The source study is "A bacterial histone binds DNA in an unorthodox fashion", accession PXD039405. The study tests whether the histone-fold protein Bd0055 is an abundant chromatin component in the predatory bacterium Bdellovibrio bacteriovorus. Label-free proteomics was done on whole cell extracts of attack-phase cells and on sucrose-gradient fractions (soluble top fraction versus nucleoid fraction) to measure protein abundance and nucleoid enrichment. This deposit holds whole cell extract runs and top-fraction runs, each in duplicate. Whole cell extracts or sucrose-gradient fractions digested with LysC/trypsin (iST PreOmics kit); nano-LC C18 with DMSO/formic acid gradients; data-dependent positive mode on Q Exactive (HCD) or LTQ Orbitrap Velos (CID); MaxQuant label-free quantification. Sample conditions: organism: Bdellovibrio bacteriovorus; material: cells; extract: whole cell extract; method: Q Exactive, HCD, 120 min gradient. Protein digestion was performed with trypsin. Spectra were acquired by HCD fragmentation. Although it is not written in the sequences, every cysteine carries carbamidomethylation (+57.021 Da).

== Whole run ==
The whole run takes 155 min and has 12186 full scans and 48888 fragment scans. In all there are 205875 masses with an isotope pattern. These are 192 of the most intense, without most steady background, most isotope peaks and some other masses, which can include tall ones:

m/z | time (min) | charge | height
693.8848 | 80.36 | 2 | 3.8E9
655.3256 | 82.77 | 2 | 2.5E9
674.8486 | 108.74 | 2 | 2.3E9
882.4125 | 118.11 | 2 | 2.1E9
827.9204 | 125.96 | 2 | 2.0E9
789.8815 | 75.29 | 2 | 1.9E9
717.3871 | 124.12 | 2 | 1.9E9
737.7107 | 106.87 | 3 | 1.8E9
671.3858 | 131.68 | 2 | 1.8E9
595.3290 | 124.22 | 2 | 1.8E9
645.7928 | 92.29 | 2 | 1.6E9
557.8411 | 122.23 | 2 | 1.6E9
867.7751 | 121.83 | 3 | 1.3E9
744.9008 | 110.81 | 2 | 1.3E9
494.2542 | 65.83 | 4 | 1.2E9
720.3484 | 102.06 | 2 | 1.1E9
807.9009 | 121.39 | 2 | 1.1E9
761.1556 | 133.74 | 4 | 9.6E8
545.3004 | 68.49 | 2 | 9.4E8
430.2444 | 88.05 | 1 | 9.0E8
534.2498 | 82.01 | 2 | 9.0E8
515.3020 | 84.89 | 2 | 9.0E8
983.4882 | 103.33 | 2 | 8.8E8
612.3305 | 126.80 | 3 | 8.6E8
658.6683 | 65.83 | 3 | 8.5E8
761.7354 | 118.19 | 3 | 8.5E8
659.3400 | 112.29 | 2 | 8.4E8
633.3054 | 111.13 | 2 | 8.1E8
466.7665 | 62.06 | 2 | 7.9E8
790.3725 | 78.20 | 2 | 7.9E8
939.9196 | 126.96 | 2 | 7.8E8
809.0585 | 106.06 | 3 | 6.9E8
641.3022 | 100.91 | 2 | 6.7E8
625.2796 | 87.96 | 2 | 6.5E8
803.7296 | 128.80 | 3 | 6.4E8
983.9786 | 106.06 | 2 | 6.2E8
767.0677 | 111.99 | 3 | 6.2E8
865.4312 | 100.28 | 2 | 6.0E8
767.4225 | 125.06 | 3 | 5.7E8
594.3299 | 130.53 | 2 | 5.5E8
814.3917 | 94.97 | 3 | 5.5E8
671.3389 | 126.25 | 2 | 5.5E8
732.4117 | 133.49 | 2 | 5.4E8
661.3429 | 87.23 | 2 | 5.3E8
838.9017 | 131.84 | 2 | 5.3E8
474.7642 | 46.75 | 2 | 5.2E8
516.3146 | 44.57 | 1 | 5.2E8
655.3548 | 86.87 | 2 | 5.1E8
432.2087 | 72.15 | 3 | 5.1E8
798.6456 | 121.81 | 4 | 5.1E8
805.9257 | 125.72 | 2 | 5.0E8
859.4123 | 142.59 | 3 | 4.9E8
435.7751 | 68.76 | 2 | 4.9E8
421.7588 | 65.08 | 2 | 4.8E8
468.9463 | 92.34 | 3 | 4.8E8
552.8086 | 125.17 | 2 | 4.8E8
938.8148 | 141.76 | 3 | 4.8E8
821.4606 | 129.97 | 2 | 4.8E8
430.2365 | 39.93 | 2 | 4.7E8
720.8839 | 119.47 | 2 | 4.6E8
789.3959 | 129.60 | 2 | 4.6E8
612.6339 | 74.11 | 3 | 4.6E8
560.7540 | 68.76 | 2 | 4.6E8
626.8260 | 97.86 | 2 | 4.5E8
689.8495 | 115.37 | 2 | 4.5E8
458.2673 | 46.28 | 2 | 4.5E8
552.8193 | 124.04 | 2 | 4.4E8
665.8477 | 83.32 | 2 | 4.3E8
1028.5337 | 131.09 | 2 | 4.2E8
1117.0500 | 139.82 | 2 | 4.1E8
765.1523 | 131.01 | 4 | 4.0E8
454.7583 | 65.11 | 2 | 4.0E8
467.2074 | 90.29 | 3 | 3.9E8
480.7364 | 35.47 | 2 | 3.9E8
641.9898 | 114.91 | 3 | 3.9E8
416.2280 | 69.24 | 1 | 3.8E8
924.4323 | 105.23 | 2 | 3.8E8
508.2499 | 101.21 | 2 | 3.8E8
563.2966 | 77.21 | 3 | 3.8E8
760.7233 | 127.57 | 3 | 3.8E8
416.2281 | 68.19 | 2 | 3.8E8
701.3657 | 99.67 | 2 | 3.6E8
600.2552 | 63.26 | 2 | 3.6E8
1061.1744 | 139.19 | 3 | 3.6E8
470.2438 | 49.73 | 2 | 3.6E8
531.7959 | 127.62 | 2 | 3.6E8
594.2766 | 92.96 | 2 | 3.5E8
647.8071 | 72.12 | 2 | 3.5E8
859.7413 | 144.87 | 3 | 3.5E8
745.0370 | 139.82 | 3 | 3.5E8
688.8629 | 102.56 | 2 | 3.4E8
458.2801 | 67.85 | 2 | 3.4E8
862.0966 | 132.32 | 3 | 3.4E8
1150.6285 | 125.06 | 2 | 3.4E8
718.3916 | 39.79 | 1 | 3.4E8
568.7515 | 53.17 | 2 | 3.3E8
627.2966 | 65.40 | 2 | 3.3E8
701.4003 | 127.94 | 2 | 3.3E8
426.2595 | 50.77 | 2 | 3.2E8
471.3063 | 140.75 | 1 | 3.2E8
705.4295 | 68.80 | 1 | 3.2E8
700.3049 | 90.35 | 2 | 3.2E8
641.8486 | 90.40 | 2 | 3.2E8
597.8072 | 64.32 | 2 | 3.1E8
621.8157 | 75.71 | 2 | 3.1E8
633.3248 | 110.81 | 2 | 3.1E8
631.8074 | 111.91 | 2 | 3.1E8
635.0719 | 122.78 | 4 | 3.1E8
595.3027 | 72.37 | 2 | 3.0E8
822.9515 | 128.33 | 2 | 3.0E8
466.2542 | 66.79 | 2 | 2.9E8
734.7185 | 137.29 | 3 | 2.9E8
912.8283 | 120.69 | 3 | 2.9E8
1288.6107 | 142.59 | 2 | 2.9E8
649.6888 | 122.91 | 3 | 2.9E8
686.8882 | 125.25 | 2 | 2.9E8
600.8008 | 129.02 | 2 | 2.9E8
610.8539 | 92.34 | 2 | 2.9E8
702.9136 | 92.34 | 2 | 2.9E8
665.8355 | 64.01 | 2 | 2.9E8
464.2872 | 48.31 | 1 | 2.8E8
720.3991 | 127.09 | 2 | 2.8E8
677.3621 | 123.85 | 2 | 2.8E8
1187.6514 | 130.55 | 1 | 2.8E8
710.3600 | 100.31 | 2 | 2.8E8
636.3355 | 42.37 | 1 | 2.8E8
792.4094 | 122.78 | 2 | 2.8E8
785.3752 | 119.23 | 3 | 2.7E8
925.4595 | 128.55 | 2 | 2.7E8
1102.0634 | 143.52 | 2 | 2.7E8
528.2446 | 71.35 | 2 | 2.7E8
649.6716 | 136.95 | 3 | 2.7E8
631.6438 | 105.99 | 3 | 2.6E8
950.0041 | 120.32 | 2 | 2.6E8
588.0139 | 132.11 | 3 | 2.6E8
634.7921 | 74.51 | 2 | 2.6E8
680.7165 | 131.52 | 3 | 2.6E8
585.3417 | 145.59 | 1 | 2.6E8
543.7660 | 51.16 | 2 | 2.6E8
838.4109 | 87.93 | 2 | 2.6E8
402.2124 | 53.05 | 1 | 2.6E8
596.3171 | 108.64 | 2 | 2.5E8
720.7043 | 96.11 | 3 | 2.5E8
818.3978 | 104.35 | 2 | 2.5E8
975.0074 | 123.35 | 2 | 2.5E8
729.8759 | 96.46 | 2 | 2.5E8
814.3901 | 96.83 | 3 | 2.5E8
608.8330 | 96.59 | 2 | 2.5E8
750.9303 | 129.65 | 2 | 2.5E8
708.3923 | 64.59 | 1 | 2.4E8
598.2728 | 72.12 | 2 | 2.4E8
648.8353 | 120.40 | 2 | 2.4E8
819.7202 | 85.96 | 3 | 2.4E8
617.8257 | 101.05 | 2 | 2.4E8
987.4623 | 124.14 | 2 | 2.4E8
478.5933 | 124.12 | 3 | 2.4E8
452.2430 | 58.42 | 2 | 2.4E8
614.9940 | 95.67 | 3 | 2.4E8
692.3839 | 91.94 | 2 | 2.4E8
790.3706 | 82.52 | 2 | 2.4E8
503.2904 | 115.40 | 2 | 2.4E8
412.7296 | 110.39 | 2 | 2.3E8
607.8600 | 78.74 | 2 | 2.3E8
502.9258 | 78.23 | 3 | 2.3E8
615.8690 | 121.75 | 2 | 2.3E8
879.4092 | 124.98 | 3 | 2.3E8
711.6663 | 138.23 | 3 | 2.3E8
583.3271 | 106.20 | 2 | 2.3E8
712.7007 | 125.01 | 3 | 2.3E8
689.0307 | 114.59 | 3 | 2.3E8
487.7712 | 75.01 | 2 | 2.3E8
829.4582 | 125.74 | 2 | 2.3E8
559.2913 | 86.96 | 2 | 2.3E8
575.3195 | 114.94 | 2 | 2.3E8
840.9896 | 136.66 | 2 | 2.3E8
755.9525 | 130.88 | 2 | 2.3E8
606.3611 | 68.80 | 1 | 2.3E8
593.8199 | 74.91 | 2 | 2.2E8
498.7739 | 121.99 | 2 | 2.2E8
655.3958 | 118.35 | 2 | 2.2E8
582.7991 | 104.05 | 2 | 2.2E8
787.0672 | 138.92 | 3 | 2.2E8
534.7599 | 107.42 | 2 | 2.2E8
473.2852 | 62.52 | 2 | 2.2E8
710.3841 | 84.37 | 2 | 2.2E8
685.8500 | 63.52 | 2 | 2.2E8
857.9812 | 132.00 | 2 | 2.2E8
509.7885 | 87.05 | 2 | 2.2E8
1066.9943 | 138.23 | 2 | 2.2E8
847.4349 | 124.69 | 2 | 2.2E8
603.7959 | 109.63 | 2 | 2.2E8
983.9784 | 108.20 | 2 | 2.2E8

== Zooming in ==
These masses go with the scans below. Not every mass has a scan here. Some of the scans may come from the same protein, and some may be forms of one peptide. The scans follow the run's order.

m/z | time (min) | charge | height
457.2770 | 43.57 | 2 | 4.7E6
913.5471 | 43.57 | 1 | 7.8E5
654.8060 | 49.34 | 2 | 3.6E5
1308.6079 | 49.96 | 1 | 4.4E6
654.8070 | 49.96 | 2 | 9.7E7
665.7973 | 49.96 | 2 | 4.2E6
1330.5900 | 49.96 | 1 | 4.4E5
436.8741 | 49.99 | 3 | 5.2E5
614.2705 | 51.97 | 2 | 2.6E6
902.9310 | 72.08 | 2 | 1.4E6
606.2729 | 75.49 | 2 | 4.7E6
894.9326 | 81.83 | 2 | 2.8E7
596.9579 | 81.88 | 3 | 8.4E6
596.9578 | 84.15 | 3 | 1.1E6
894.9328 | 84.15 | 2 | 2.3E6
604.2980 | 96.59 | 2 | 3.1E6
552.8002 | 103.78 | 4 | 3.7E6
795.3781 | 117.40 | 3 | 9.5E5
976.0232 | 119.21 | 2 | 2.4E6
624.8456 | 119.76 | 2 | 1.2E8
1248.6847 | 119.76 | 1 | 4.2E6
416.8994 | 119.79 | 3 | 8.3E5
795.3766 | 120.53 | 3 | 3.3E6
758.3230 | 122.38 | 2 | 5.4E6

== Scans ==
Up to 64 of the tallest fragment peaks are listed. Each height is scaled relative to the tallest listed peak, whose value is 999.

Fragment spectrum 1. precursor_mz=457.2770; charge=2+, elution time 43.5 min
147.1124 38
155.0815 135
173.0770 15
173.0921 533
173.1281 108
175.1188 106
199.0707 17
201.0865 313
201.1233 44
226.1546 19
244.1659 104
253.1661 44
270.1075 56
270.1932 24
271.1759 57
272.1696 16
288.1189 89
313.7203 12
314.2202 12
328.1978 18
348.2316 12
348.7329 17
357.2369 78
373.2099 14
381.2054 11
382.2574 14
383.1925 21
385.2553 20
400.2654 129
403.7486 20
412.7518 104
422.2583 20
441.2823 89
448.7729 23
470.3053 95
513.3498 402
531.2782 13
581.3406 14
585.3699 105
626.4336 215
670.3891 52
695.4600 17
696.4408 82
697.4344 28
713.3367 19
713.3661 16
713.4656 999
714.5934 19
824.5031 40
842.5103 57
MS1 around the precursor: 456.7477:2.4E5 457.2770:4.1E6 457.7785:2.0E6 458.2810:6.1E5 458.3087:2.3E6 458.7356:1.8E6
Candidate: AESLLRPK
Confidence in the match: secure, 99%
Source protein: Polyribonucleotide nucleotidyltransferase (pnp, Q6MMS2)
Annotation:
y1 147.1124
y2 244.1659
y3 400.2654
y4 513.3498
y5 626.4336
y5 2+ 313.7203
y6 713.4656
y6 2+ 357.2369
y7 842.5103
b2 201.0865
b3 288.1189
b6 670.3891
y2-H2O 226.1546
y3-H2O 382.2574
y6-H2O 695.4600
y6-NH3 696.4408
y6-H2O 2+ 348.2316
y7-H2O 824.5031
y7-H2O 2+ 412.7518
b3-H2O 270.1075
b4-H2O 383.1925
a2 173.0921
int(SL-CO) 173.1281
int(SL) 201.1233
int(LR) 270.1932
int(SLLR) 470.3053

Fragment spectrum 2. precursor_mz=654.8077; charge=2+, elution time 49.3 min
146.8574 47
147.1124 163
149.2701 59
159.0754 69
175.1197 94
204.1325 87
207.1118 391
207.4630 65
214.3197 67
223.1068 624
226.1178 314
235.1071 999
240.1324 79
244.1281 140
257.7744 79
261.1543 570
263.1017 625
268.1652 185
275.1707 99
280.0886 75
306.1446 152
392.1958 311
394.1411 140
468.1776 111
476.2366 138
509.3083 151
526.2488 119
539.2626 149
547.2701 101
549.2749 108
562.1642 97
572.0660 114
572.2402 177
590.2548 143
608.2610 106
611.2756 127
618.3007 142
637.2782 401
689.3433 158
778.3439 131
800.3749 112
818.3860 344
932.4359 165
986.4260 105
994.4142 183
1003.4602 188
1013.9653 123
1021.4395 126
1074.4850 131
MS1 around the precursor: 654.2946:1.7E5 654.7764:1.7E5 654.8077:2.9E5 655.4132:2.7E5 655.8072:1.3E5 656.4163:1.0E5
Candidate: YAAANEAAAEAEK
Confidence in the match: secure, 99%
Source protein: Polyribonucleotide nucleotidyltransferase (pnp, Q6MMS2)
Annotation:
y1 147.1124
y4 476.2366
y5 547.2701
y6 618.3007
y7 689.3433
y8 818.3860
y9 932.4359
y10 1003.4602
y11 1074.4850
b2 235.1071
b3 306.1446
y8-H2O 800.3749
y10-NH3 986.4260
a2 207.1118

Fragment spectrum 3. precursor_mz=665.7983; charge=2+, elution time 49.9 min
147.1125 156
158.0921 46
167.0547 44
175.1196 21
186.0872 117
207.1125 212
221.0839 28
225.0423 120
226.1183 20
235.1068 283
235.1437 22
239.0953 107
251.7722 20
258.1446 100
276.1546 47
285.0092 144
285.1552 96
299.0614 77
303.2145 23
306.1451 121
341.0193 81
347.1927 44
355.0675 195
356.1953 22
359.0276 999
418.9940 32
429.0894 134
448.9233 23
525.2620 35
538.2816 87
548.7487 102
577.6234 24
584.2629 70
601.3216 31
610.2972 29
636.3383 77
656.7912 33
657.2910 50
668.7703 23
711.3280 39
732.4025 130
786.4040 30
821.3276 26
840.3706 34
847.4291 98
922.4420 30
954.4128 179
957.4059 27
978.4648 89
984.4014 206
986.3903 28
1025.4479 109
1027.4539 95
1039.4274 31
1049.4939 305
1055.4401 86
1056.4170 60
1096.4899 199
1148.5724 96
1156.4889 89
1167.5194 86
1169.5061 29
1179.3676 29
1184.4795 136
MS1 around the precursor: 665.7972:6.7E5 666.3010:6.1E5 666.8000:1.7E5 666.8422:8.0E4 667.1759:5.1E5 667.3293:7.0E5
Against scan 2, this peptide measures about 21.98 Da heavier. The peaks in common include scan 2's b2, b3 and y1. Moved by the same mass: scan 2's y7 to 711.3280, y8 to 840.3706, y9 to 954.4128, y10 to 1025.4479, y11 to 1096.4899.
Candidate: YAAANEAAAEAEK with a sodium ion in place of a proton (+21.982 Da) (unlocalised)
Confidence in the match: probable, 90%
Source protein: Polyribonucleotide nucleotidyltransferase (pnp, Q6MMS2)
Annotation:
y1 147.1125
y2 276.1546
y3 347.1927
y7 711.3280
y8 840.3706
y9 954.4128
y10 1025.4479
y11 1096.4899
y11 2+ 548.7487
y12 1167.5194
y12 2+ 584.2629
b2 235.1068
b3 306.1451
b10 984.4014
b11 1055.4401
b12 1184.4795
y2-H2O 258.1446
a2 207.1125
a12 1156.4889
p-H2O 2+ 656.7912
p-NH3 2+ 657.2910

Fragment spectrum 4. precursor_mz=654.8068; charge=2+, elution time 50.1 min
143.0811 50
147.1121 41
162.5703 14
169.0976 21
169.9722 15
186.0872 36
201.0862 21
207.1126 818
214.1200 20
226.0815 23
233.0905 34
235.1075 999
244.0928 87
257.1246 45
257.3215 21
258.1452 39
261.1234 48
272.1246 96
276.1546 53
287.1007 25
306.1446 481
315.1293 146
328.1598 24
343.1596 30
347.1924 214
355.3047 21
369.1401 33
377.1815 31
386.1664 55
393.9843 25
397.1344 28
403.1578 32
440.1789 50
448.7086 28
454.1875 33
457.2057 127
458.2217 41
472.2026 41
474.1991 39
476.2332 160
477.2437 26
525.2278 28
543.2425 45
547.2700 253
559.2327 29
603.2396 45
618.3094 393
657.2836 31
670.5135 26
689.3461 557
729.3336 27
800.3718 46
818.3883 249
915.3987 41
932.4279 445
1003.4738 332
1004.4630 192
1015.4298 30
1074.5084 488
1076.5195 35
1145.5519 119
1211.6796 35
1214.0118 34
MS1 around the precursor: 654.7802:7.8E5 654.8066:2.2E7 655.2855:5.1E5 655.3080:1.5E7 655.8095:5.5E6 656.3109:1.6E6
Same precursor as scan 2. The peaks in common include scan 2's y4, y5, y6, y7, y8, y9, y10 and y11.
Candidate: YAAANEAAAEAEK
Confidence in the match: secure, 99%
Source protein: Polyribonucleotide nucleotidyltransferase (pnp, Q6MMS2)
Annotation:
y1 147.1121
y2 276.1546
y3 347.1924
y4 476.2332
y5 547.2700
y6 618.3094
y7 689.3461
y8 818.3883
y9 932.4279
y10 1003.4738
y11 1074.5084
y12 1145.5519
b2 235.1075
b3 306.1446
b4 377.1815
y2-H2O 258.1452
y4-H2O 458.2217
y8-H2O 800.3718
y9-NH3 915.3987
b5-NH3 474.1991
b6-NH3 603.2396
a2 207.1126
int(AA) 143.0811
int(AN) 186.0872
int(EA) 201.0862
int(AAA) 214.1200
int(NE-H2O) 226.0815
int(NE) 244.0928
int(AAN) 257.1246
int(EAA) 272.1246
int(ANE) 315.1293
int(AAAN) 328.1598
int(EAAA) 343.1596
int(AANE) 386.1664

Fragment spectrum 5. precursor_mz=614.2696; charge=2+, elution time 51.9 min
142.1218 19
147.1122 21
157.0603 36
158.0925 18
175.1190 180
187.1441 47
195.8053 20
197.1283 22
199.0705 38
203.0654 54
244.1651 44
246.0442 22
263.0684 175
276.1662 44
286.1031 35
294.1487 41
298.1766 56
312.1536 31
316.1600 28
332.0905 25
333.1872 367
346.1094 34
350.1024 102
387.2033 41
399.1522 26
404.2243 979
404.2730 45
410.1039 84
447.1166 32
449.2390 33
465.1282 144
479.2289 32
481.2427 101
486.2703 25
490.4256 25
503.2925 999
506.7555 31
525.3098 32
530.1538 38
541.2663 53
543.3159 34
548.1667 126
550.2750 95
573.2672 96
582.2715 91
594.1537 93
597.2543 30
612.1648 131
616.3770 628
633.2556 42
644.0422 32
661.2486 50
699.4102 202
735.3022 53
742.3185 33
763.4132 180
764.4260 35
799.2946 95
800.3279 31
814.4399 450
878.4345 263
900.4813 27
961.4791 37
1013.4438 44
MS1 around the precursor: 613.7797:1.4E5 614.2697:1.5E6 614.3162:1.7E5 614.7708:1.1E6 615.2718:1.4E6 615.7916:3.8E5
Candidate: SDM(+15.99)DM(+15.99)IVAGTR
Confidence in the match: secure, 99%
Source protein: Polyribonucleotide nucleotidyltransferase (pnp, Q6MMS2)
Annotation:
y1 175.1190
y2 276.1662
y3 333.1872
y4 404.2243
y5 503.2925
y6 616.3770
y7 763.4132
y8 878.4345
b2 203.0654
b3 350.1024
b4 465.1282
b5 612.1648
y1-NH3 158.0925
y3-NH3 316.1600
y5-NH3 486.2703
y7-CH4SO 699.4102
y8-CH4SO 814.4399
y9-CH4SO 961.4791
b3-CH4SO 286.1031
b3-H2O 332.0905
b4-H2O 447.1166
b5-CH4SO 548.1667
b5-H2O 594.1537
b6-CH4SO 661.2486
p-CH4SO 2+ 582.2715
int(DM(+15.99)) 263.0684
int(M(+15.99)DM(+15.99)) 410.1039

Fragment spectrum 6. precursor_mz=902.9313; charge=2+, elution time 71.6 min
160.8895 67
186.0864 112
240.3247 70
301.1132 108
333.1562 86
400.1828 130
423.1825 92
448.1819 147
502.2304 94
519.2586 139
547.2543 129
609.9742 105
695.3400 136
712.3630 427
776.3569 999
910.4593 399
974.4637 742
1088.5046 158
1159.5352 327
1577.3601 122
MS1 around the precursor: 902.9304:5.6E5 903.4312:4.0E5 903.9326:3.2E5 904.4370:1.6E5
Candidate: VDGQFVANPTPQQM(+15.99)EK
Confidence in the match: probable, 90%
Source protein: Polyribonucleotide nucleotidyltransferase (pnp, Q6MMS2)
Annotation:
y3 423.1825
y6 776.3569
y8 974.4637
y9 1088.5046
y10 1159.5352
b4 400.1828
b5 547.2543
y6-CH4SO 712.3630
b9-H2O 910.4593
a5 519.2586
int(GQ) 186.0864
int(DGQ) 301.1132
int(GQF) 333.1562
int(DGQF) 448.1819

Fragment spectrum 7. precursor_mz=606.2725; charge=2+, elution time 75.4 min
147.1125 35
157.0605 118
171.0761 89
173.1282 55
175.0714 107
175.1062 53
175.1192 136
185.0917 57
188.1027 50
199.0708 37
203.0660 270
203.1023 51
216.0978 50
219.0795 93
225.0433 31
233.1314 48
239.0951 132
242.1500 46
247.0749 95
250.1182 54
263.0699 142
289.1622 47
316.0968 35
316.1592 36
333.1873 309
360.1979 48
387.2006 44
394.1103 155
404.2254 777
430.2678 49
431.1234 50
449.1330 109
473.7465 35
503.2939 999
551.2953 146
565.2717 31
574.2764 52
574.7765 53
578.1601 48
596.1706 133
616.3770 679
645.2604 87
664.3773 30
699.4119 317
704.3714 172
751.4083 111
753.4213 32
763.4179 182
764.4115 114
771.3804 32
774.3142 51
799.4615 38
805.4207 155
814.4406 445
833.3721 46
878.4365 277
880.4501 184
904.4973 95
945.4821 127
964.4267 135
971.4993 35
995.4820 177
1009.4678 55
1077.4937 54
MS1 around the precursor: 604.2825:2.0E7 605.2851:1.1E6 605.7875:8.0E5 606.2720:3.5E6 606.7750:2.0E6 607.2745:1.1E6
Relative to scan 5, the neutral mass is about 15.99 Da lighter. Shared peaks include that scan's b2, y1, y3, y4, y5, y6, y7 and y8. Shifted by that mass: scan 5's b4 to 449.1330, b5 to 596.1706.
Candidate: SDMDM(+15.99)IVAGTR
Confidence in the match: secure, 99%
Source protein: Polyribonucleotide nucleotidyltransferase (pnp, Q6MMS2)
Annotation:
y1 175.1192
y3 333.1873
y4 404.2254
y5 503.2939
y6 616.3770
y7 763.4179
y8 878.4365
b2 203.0660
b4 449.1330
b5 596.1706
y3-NH3 316.1592
y4-NH3 387.2006
y7-CH4SO 699.4119
y8-CH4SO 814.4406
y9-CH4SO 945.4821
b3-H2O 316.0968
b4-H2O 431.1234
b5-H2O 578.1601
a2 175.0714
p-CH4SO 2+ 574.2764
int(DM-CO) 219.0795
int(DM) 247.0749
int(DM(+15.99)) 263.0699
int(M(+15.99)IV) 360.1979
int(MDM(+15.99)) 394.1103
p-CH4SO 2+ M+1 574.7765

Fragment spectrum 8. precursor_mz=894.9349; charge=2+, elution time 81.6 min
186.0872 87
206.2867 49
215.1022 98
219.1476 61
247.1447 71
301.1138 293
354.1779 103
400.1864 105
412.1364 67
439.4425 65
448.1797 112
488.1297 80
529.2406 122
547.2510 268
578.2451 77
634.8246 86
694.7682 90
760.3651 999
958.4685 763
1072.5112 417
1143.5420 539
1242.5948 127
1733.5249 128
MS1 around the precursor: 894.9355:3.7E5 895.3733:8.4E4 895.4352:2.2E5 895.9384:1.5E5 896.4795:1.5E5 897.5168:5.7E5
Against scan 6, the neutral mass is about 15.99 Da lighter. Shared peaks include scan 6's b4 and b5. Shifted by that mass: that scan's y6 to 760.3651, y8 to 958.4685, y9 to 1072.5112, y10 to 1143.5420.
Candidate: VDGQFVANPTPQQMEK
Confidence in the match: probable, 90%
Source protein: Polyribonucleotide nucleotidyltransferase (pnp, Q6MMS2)
Annotation:
y6 760.3651
y8 958.4685
y9 1072.5112
y10 1143.5420
y11 1242.5948
b2 215.1022
b4 400.1864
b5 547.2510
b5-H2O 529.2406
int(GQ) 186.0872
int(FV-CO) 219.1476
int(FV) 247.1447
int(DGQ) 301.1138
int(PQQ) 354.1779
int(DGQF) 448.1797

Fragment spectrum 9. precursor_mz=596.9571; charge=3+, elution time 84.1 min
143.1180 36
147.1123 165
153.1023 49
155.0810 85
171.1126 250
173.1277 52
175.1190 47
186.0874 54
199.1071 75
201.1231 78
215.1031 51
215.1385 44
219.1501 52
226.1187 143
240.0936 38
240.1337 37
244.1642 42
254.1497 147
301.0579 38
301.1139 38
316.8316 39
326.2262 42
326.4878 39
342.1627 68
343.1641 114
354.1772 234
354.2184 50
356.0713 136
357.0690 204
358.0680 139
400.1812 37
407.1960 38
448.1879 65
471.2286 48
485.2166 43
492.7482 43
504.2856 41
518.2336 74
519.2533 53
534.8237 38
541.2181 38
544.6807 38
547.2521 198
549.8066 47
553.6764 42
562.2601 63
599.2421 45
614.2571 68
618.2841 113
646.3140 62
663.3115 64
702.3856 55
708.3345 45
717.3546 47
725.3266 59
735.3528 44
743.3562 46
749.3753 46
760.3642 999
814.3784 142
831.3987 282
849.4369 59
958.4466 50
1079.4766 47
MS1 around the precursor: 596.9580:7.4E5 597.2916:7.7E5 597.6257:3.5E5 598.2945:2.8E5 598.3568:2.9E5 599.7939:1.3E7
Same neutral mass as scan 8, at another charge, but 3 min later. Shared peaks include that scan's b2, b4, b5 and y6.
Candidate: VDGQFVANPTPQQMEK
Confidence in the match: secure, 99%
Source protein: Polyribonucleotide nucleotidyltransferase (pnp, Q6MMS2)
Annotation:
y1 147.1123
y3 407.1960
y5 663.3115
y6 760.3642
b2 215.1031
b4 400.1812
b5 547.2521
b6 646.3140
b7 717.3546
b8 831.3987
b8-NH3 814.3784
a5 519.2533
int(DGQ) 301.1139
int(PQQ) 354.1772
int(PQQM) 485.2166
int(PQQME) 614.2571

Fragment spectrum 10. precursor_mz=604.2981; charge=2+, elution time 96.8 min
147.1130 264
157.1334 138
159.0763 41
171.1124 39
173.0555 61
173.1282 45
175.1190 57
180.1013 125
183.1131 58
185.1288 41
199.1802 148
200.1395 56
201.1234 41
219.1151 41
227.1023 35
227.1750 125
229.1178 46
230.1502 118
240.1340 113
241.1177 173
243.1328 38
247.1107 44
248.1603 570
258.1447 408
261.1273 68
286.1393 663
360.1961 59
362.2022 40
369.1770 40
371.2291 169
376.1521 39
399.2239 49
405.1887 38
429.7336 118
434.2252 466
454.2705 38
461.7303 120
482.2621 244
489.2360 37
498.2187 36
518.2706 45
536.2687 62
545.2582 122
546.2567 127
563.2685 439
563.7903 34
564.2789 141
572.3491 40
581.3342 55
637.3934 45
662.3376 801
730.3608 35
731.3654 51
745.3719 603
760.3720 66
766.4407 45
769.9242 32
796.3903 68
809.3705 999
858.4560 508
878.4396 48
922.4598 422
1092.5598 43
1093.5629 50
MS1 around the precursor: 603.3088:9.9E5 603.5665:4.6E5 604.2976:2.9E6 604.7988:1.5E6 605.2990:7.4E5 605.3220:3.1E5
Candidate: N(+0.98)GLLM(+15.99)VEGETK
Confidence in the match: secure, 99%
Source protein: Polyribonucleotide nucleotidyltransferase (pnp, Q6MMS2)
Annotation:
y1 147.1130
y2 248.1603
y4 434.2252
y5 563.2685
y6 662.3376
y7 809.3705
y7 2+ 405.1887
y8 922.4598
y8 2+ 461.7303
y9 2+ 518.2706
y10 1092.5598
b2 173.0555
b3 286.1393
b4 399.2239
b5 546.2567
y2-H2O 230.1502
y5-H2O 545.2582
y7-CH4SO 745.3719
y8-CH4SO 858.4560
y8-CH4SO 2+ 429.7336
b5-CH4SO 482.2621
a3 258.1447
a4 371.2291
int(GL) 171.1124
int(LL-CO) 199.1802
int(VE-CO) 201.1234
int(M(+15.99)V-CO) 219.1151
int(LL) 227.1750
int(VE) 229.1178
int(M(+15.99)V) 247.1107
int(LM(+15.99)) 261.1273
int(LM(+15.99)V) 360.1961
int(M(+15.99)VE) 376.1521
int(LM(+15.99)VE) 489.2360
y10 M+1 1093.5629

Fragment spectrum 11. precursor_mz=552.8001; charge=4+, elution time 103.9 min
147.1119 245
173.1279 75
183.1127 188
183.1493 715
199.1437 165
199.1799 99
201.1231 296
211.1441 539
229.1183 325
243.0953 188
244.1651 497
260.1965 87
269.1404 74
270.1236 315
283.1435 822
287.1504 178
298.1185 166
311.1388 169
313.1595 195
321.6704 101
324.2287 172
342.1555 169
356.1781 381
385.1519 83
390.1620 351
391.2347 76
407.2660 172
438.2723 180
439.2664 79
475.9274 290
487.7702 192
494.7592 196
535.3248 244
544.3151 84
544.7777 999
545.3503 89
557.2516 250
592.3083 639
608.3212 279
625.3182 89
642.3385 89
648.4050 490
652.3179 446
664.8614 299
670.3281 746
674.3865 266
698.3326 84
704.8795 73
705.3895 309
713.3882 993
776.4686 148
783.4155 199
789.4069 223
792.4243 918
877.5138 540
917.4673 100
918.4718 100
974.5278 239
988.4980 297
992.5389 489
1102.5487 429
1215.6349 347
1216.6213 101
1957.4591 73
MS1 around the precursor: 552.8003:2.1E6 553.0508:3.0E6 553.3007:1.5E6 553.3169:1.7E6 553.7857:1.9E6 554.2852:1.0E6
Candidate: FGHQSLIPLLNAQDELREK
Confidence in the match: uncertain, 50%
Close rivals: FGHQSIIPLLNAQDELREK (uncertain, 50%)
I/L variants: identical fragment masses.
Source protein: Polyribonucleotide nucleotidyltransferase (pnp, Q6MMS2)
Annotation, assuming the first:
y1 147.1119
y5 674.3865
y6 789.4069
y7 917.4673
y8 988.4980
y8 2+ 494.7592
y9 1102.5487
y10 1215.6349
y10 2+ 608.3212
y11 2+ 664.8614
y12 2+ 713.3882
y12 3+ 475.9274
b3 342.1555
b5 557.2516
b6 670.3281
b7 783.4155
y12-NH3 2+ 704.8795
b5-H2O 2+ 270.1236
b6-H2O 652.3179
a6 642.3385
int(LIP) 324.2287
int(PLLN) 438.2723
y7 M+1 918.4718

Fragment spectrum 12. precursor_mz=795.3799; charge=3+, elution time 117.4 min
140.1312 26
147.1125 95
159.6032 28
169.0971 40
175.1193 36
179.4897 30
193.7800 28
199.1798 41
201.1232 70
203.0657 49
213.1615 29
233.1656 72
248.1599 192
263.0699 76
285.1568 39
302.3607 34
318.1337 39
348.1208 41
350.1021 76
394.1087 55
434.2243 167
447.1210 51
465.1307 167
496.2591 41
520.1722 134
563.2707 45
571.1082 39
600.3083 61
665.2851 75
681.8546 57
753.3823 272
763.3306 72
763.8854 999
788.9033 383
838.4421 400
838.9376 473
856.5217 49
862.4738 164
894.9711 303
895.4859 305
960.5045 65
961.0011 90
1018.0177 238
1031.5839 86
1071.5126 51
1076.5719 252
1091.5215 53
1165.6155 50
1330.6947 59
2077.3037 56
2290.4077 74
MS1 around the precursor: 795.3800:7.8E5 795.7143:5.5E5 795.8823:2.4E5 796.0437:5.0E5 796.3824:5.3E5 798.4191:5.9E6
Against scan 10, this peptide measures about 1176.54 Da heavier. Shared peaks include scan 10's y1, y2, y4 and y5.
Candidate: SDM(+15.99)DMIVAGTRN(+0.98)GLLMVEGETK
Confidence in the match: probable, 90%
Source protein: Polyribonucleotide nucleotidyltransferase (pnp, Q6MMS2)
Annotation:
y1 147.1125
y2 248.1599
y4 434.2243
y5 563.2707
y10 1076.5719
y14 2+ 753.3823
y15 2+ 788.9033
y16 2+ 838.4421
y17 2+ 894.9711
y18 2+ 960.5045
y19 2+ 1018.0177
y20 2+ 1091.5215
b2 203.0657
b3 350.1021
b4 465.1307
b4-H2O 447.1210
int(IV) 213.1615
int(DM(+15.99)) 263.0699
int(M(+15.99)DM) 394.1087
y16 2+ M+1 838.9376
y18 2+ M+1 961.0011

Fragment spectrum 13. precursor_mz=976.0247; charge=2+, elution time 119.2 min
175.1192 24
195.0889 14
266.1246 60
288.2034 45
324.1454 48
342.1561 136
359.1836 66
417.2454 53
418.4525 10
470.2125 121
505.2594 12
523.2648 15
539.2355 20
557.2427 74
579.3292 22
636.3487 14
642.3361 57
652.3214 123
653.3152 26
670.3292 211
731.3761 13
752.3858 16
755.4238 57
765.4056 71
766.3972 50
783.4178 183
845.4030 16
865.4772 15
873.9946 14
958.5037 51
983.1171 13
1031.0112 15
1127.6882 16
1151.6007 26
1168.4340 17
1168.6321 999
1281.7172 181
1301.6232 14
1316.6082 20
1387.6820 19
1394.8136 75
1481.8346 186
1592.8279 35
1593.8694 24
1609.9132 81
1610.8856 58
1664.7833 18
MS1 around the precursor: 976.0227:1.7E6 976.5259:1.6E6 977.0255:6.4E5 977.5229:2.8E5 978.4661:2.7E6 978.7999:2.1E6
Candidate: FGHQSLIPLLNAQDELR
Confidence in the match: uncertain, 50%
Close rivals: FGHQSIIPLLNAQDELR (uncertain, 50%)
I/L variants: identical fragment masses.
Source protein: Polyribonucleotide nucleotidyltransferase (pnp, Q6MMS2)
Annotation, assuming the first:
y1 175.1192
y2 288.2034
y3 417.2454
y6 731.3761
y7 845.4030
y8 958.5037
y10 1168.6321
y11 1281.7172
y12 1394.8136
y13 1481.8346
y14 1609.9132
y15 2+ 873.9946
b3 342.1561
b4 470.2125
b5 557.2427
b6 670.3292
b7 783.4178
y10-NH3 1151.6007
y15-NH3 2+ 865.4772
b3-H2O 324.1454
b5-H2O 539.2355
b6-H2O 652.3214
b6-NH3 653.3152
b7-H2O 765.4056
b7-NH3 766.3972
a6 642.3361
a7 755.4238
int(GH) 195.0889
int(HQ) 266.1246

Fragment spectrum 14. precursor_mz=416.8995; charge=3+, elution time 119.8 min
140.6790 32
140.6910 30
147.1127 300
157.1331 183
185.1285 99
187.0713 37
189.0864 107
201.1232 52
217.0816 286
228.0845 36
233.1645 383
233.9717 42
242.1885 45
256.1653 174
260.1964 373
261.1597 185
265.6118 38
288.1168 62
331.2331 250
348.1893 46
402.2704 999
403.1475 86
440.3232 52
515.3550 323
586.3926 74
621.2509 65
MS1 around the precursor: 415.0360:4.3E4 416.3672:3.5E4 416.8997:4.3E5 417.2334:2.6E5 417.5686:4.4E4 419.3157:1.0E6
Candidate: FISEADALAALK
Confidence in the match: secure, 99%
Source protein: Polyribonucleotide nucleotidyltransferase (pnp, Q6MMS2)
Annotation:
y1 147.1127
y2 260.1964
y3 331.2331
y4 402.2704
y5 515.3550
y6 586.3926
b2 261.1597
b3 348.1893
y2-H2O 242.1885
a2 233.1645
int(AL-CO) 157.1331
int(AL) 185.1285
int(AD) 187.0713
int(SE-CO) 189.0864
int(IS) 201.1232
int(SE) 217.0816
int(ALA) 256.1653
int(SEA) 288.1168
int(SEAD) 403.1475

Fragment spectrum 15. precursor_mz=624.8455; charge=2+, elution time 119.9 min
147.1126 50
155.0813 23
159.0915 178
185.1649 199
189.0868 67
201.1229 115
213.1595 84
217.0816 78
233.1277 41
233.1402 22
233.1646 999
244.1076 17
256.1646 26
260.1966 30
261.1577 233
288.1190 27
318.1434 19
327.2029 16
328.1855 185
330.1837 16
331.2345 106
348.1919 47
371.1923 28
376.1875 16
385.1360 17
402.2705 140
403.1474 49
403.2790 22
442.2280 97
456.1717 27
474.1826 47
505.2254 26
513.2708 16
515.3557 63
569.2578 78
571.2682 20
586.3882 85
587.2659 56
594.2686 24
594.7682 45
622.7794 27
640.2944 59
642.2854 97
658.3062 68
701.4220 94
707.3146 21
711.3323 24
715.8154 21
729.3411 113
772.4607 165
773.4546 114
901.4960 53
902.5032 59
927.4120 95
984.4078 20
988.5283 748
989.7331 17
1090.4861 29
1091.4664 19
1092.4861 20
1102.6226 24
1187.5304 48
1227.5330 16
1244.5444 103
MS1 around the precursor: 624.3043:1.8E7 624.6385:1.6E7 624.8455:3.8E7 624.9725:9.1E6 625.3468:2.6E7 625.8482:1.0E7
The same neutral mass as scan 14, in a different charge state and at about the same time. The peaks in common include scan 14's b2, b3, y1, y2, y3, y4, y5 and y6.
Candidate: FISEADALAALK
Confidence in the match: secure, 99%
Source protein: Polyribonucleotide nucleotidyltransferase (pnp, Q6MMS2)
Annotation:
y1 147.1126
y2 260.1966
y3 331.2345
y4 402.2705
y5 515.3557
y6 586.3882
y7 701.4220
y8 772.4607
y9 901.4960
y10 988.5283
b2 261.1577
b3 348.1919
b3-H2O 330.1837
a2 233.1646
int(SE-CO) 189.0868
int(IS) 201.1229
int(SE) 217.0816
int(ALA) 256.1646
int(SEA) 288.1190
int(ALAA) 327.2029
int(ADAL) 371.1923
int(SEAD) 403.1474
y9 M+1 902.5032

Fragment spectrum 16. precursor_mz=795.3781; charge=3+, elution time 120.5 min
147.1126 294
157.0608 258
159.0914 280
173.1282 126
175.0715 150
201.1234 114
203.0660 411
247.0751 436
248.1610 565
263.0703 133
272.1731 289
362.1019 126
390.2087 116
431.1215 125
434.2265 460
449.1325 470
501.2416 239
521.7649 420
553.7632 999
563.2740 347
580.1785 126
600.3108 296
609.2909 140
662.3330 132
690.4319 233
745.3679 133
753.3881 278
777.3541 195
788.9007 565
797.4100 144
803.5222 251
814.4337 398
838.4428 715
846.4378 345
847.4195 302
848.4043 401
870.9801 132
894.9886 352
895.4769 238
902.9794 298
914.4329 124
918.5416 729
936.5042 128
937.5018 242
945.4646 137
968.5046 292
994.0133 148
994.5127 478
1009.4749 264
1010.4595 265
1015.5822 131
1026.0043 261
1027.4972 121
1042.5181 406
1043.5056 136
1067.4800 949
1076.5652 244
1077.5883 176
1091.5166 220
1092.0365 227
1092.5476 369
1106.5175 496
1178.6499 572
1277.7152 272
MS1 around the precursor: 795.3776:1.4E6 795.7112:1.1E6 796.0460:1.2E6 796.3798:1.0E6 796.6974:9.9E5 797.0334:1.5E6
Same precursor as scan 12, but 3 min later. A modification may sit on another residue here, which would move the fragments between the two sites. Shared peaks include scan 12's y4, y5, y10, y14 2+, y15 2+, y16 2+, y17 2+ and y20 2+.
Candidate: SDMDM(+15.99)IVAGTRN(+0.98)GLLMVEGETK
Confidence in the match: probable, 90%
Source protein: Polyribonucleotide nucleotidyltransferase (pnp, Q6MMS2)
Annotation:
y1 147.1126
y2 248.1610
y4 434.2265
y5 563.2740
y6 662.3330
y10 1076.5652
y14 2+ 753.3881
y15 2+ 788.9007
y16 2+ 838.4428
y17 2+ 894.9886
y18 2+ 968.5046
y19 2+ 1026.0043
y20 2+ 1091.5166
b2 203.0660
b4 449.1325
y18-CH4SO 2+ 936.5042
y19-CH4SO 2+ 994.0133
b4-H2O 431.1215
a2 175.0715
int(DMD) 362.1019

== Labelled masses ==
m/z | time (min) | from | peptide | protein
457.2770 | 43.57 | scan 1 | AESLLRPK | pnp
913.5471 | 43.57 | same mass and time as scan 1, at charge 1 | AESLLRPK | pnp
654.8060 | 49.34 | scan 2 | YAAANEAAAEAEK | pnp
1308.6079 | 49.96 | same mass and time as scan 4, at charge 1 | YAAANEAAAEAEK | pnp
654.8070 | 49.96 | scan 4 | YAAANEAAAEAEK | pnp
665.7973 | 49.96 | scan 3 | YAAANEAAAEAEK and a sodium ion in place of a proton (+21.982 Da), position not fixed by the fragments | pnp
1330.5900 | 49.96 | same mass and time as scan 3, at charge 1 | YAAANEAAAEAEK + a sodium ion in place of a proton (+21.982 Da) (site open) | pnp
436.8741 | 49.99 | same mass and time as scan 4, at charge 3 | YAAANEAAAEAEK | pnp
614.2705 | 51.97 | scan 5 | SDM(+15.99)DM(+15.99)IVAGTR | pnp
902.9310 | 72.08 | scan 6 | VDGQFVANPTPQQM(+15.99)EK | pnp
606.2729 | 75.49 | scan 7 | SDMDM(+15.99)IVAGTR | pnp
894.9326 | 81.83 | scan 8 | VDGQFVANPTPQQMEK | pnp
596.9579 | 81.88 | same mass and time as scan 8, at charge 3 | VDGQFVANPTPQQMEK | pnp
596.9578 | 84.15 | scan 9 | VDGQFVANPTPQQMEK | pnp
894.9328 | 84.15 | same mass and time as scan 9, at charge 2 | VDGQFVANPTPQQMEK | pnp
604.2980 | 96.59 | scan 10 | N(+0.98)GLLM(+15.99)VEGETK | pnp
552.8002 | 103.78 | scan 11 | FGHQSLIPLLNAQDELREK (I or L uncertain) | pnp
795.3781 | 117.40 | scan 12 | SDM(+15.99)DMIVAGTRN(+0.98)GLLMVEGETK | pnp
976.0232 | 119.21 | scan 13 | FGHQSLIPLLNAQDELR (I or L uncertain) | pnp
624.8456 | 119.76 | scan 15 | FISEADALAALK | pnp
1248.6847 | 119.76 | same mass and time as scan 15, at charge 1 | FISEADALAALK | pnp
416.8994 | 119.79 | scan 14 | FISEADALAALK | pnp
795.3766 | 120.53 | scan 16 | SDMDM(+15.99)IVAGTRN(+0.98)GLLMVEGETK | pnp
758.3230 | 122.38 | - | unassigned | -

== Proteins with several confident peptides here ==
- Scans 1, 2, 3, 4, 5, 6, 7, 8, 9, 10, 11, 12, 13, 14, 15 and 16: 9 peptides of Polyribonucleotide nucleotidyltransferase (pnp, Q6MMS2). These scans cover residues 154-222, 244-251 and 265-277 of its 697 residues.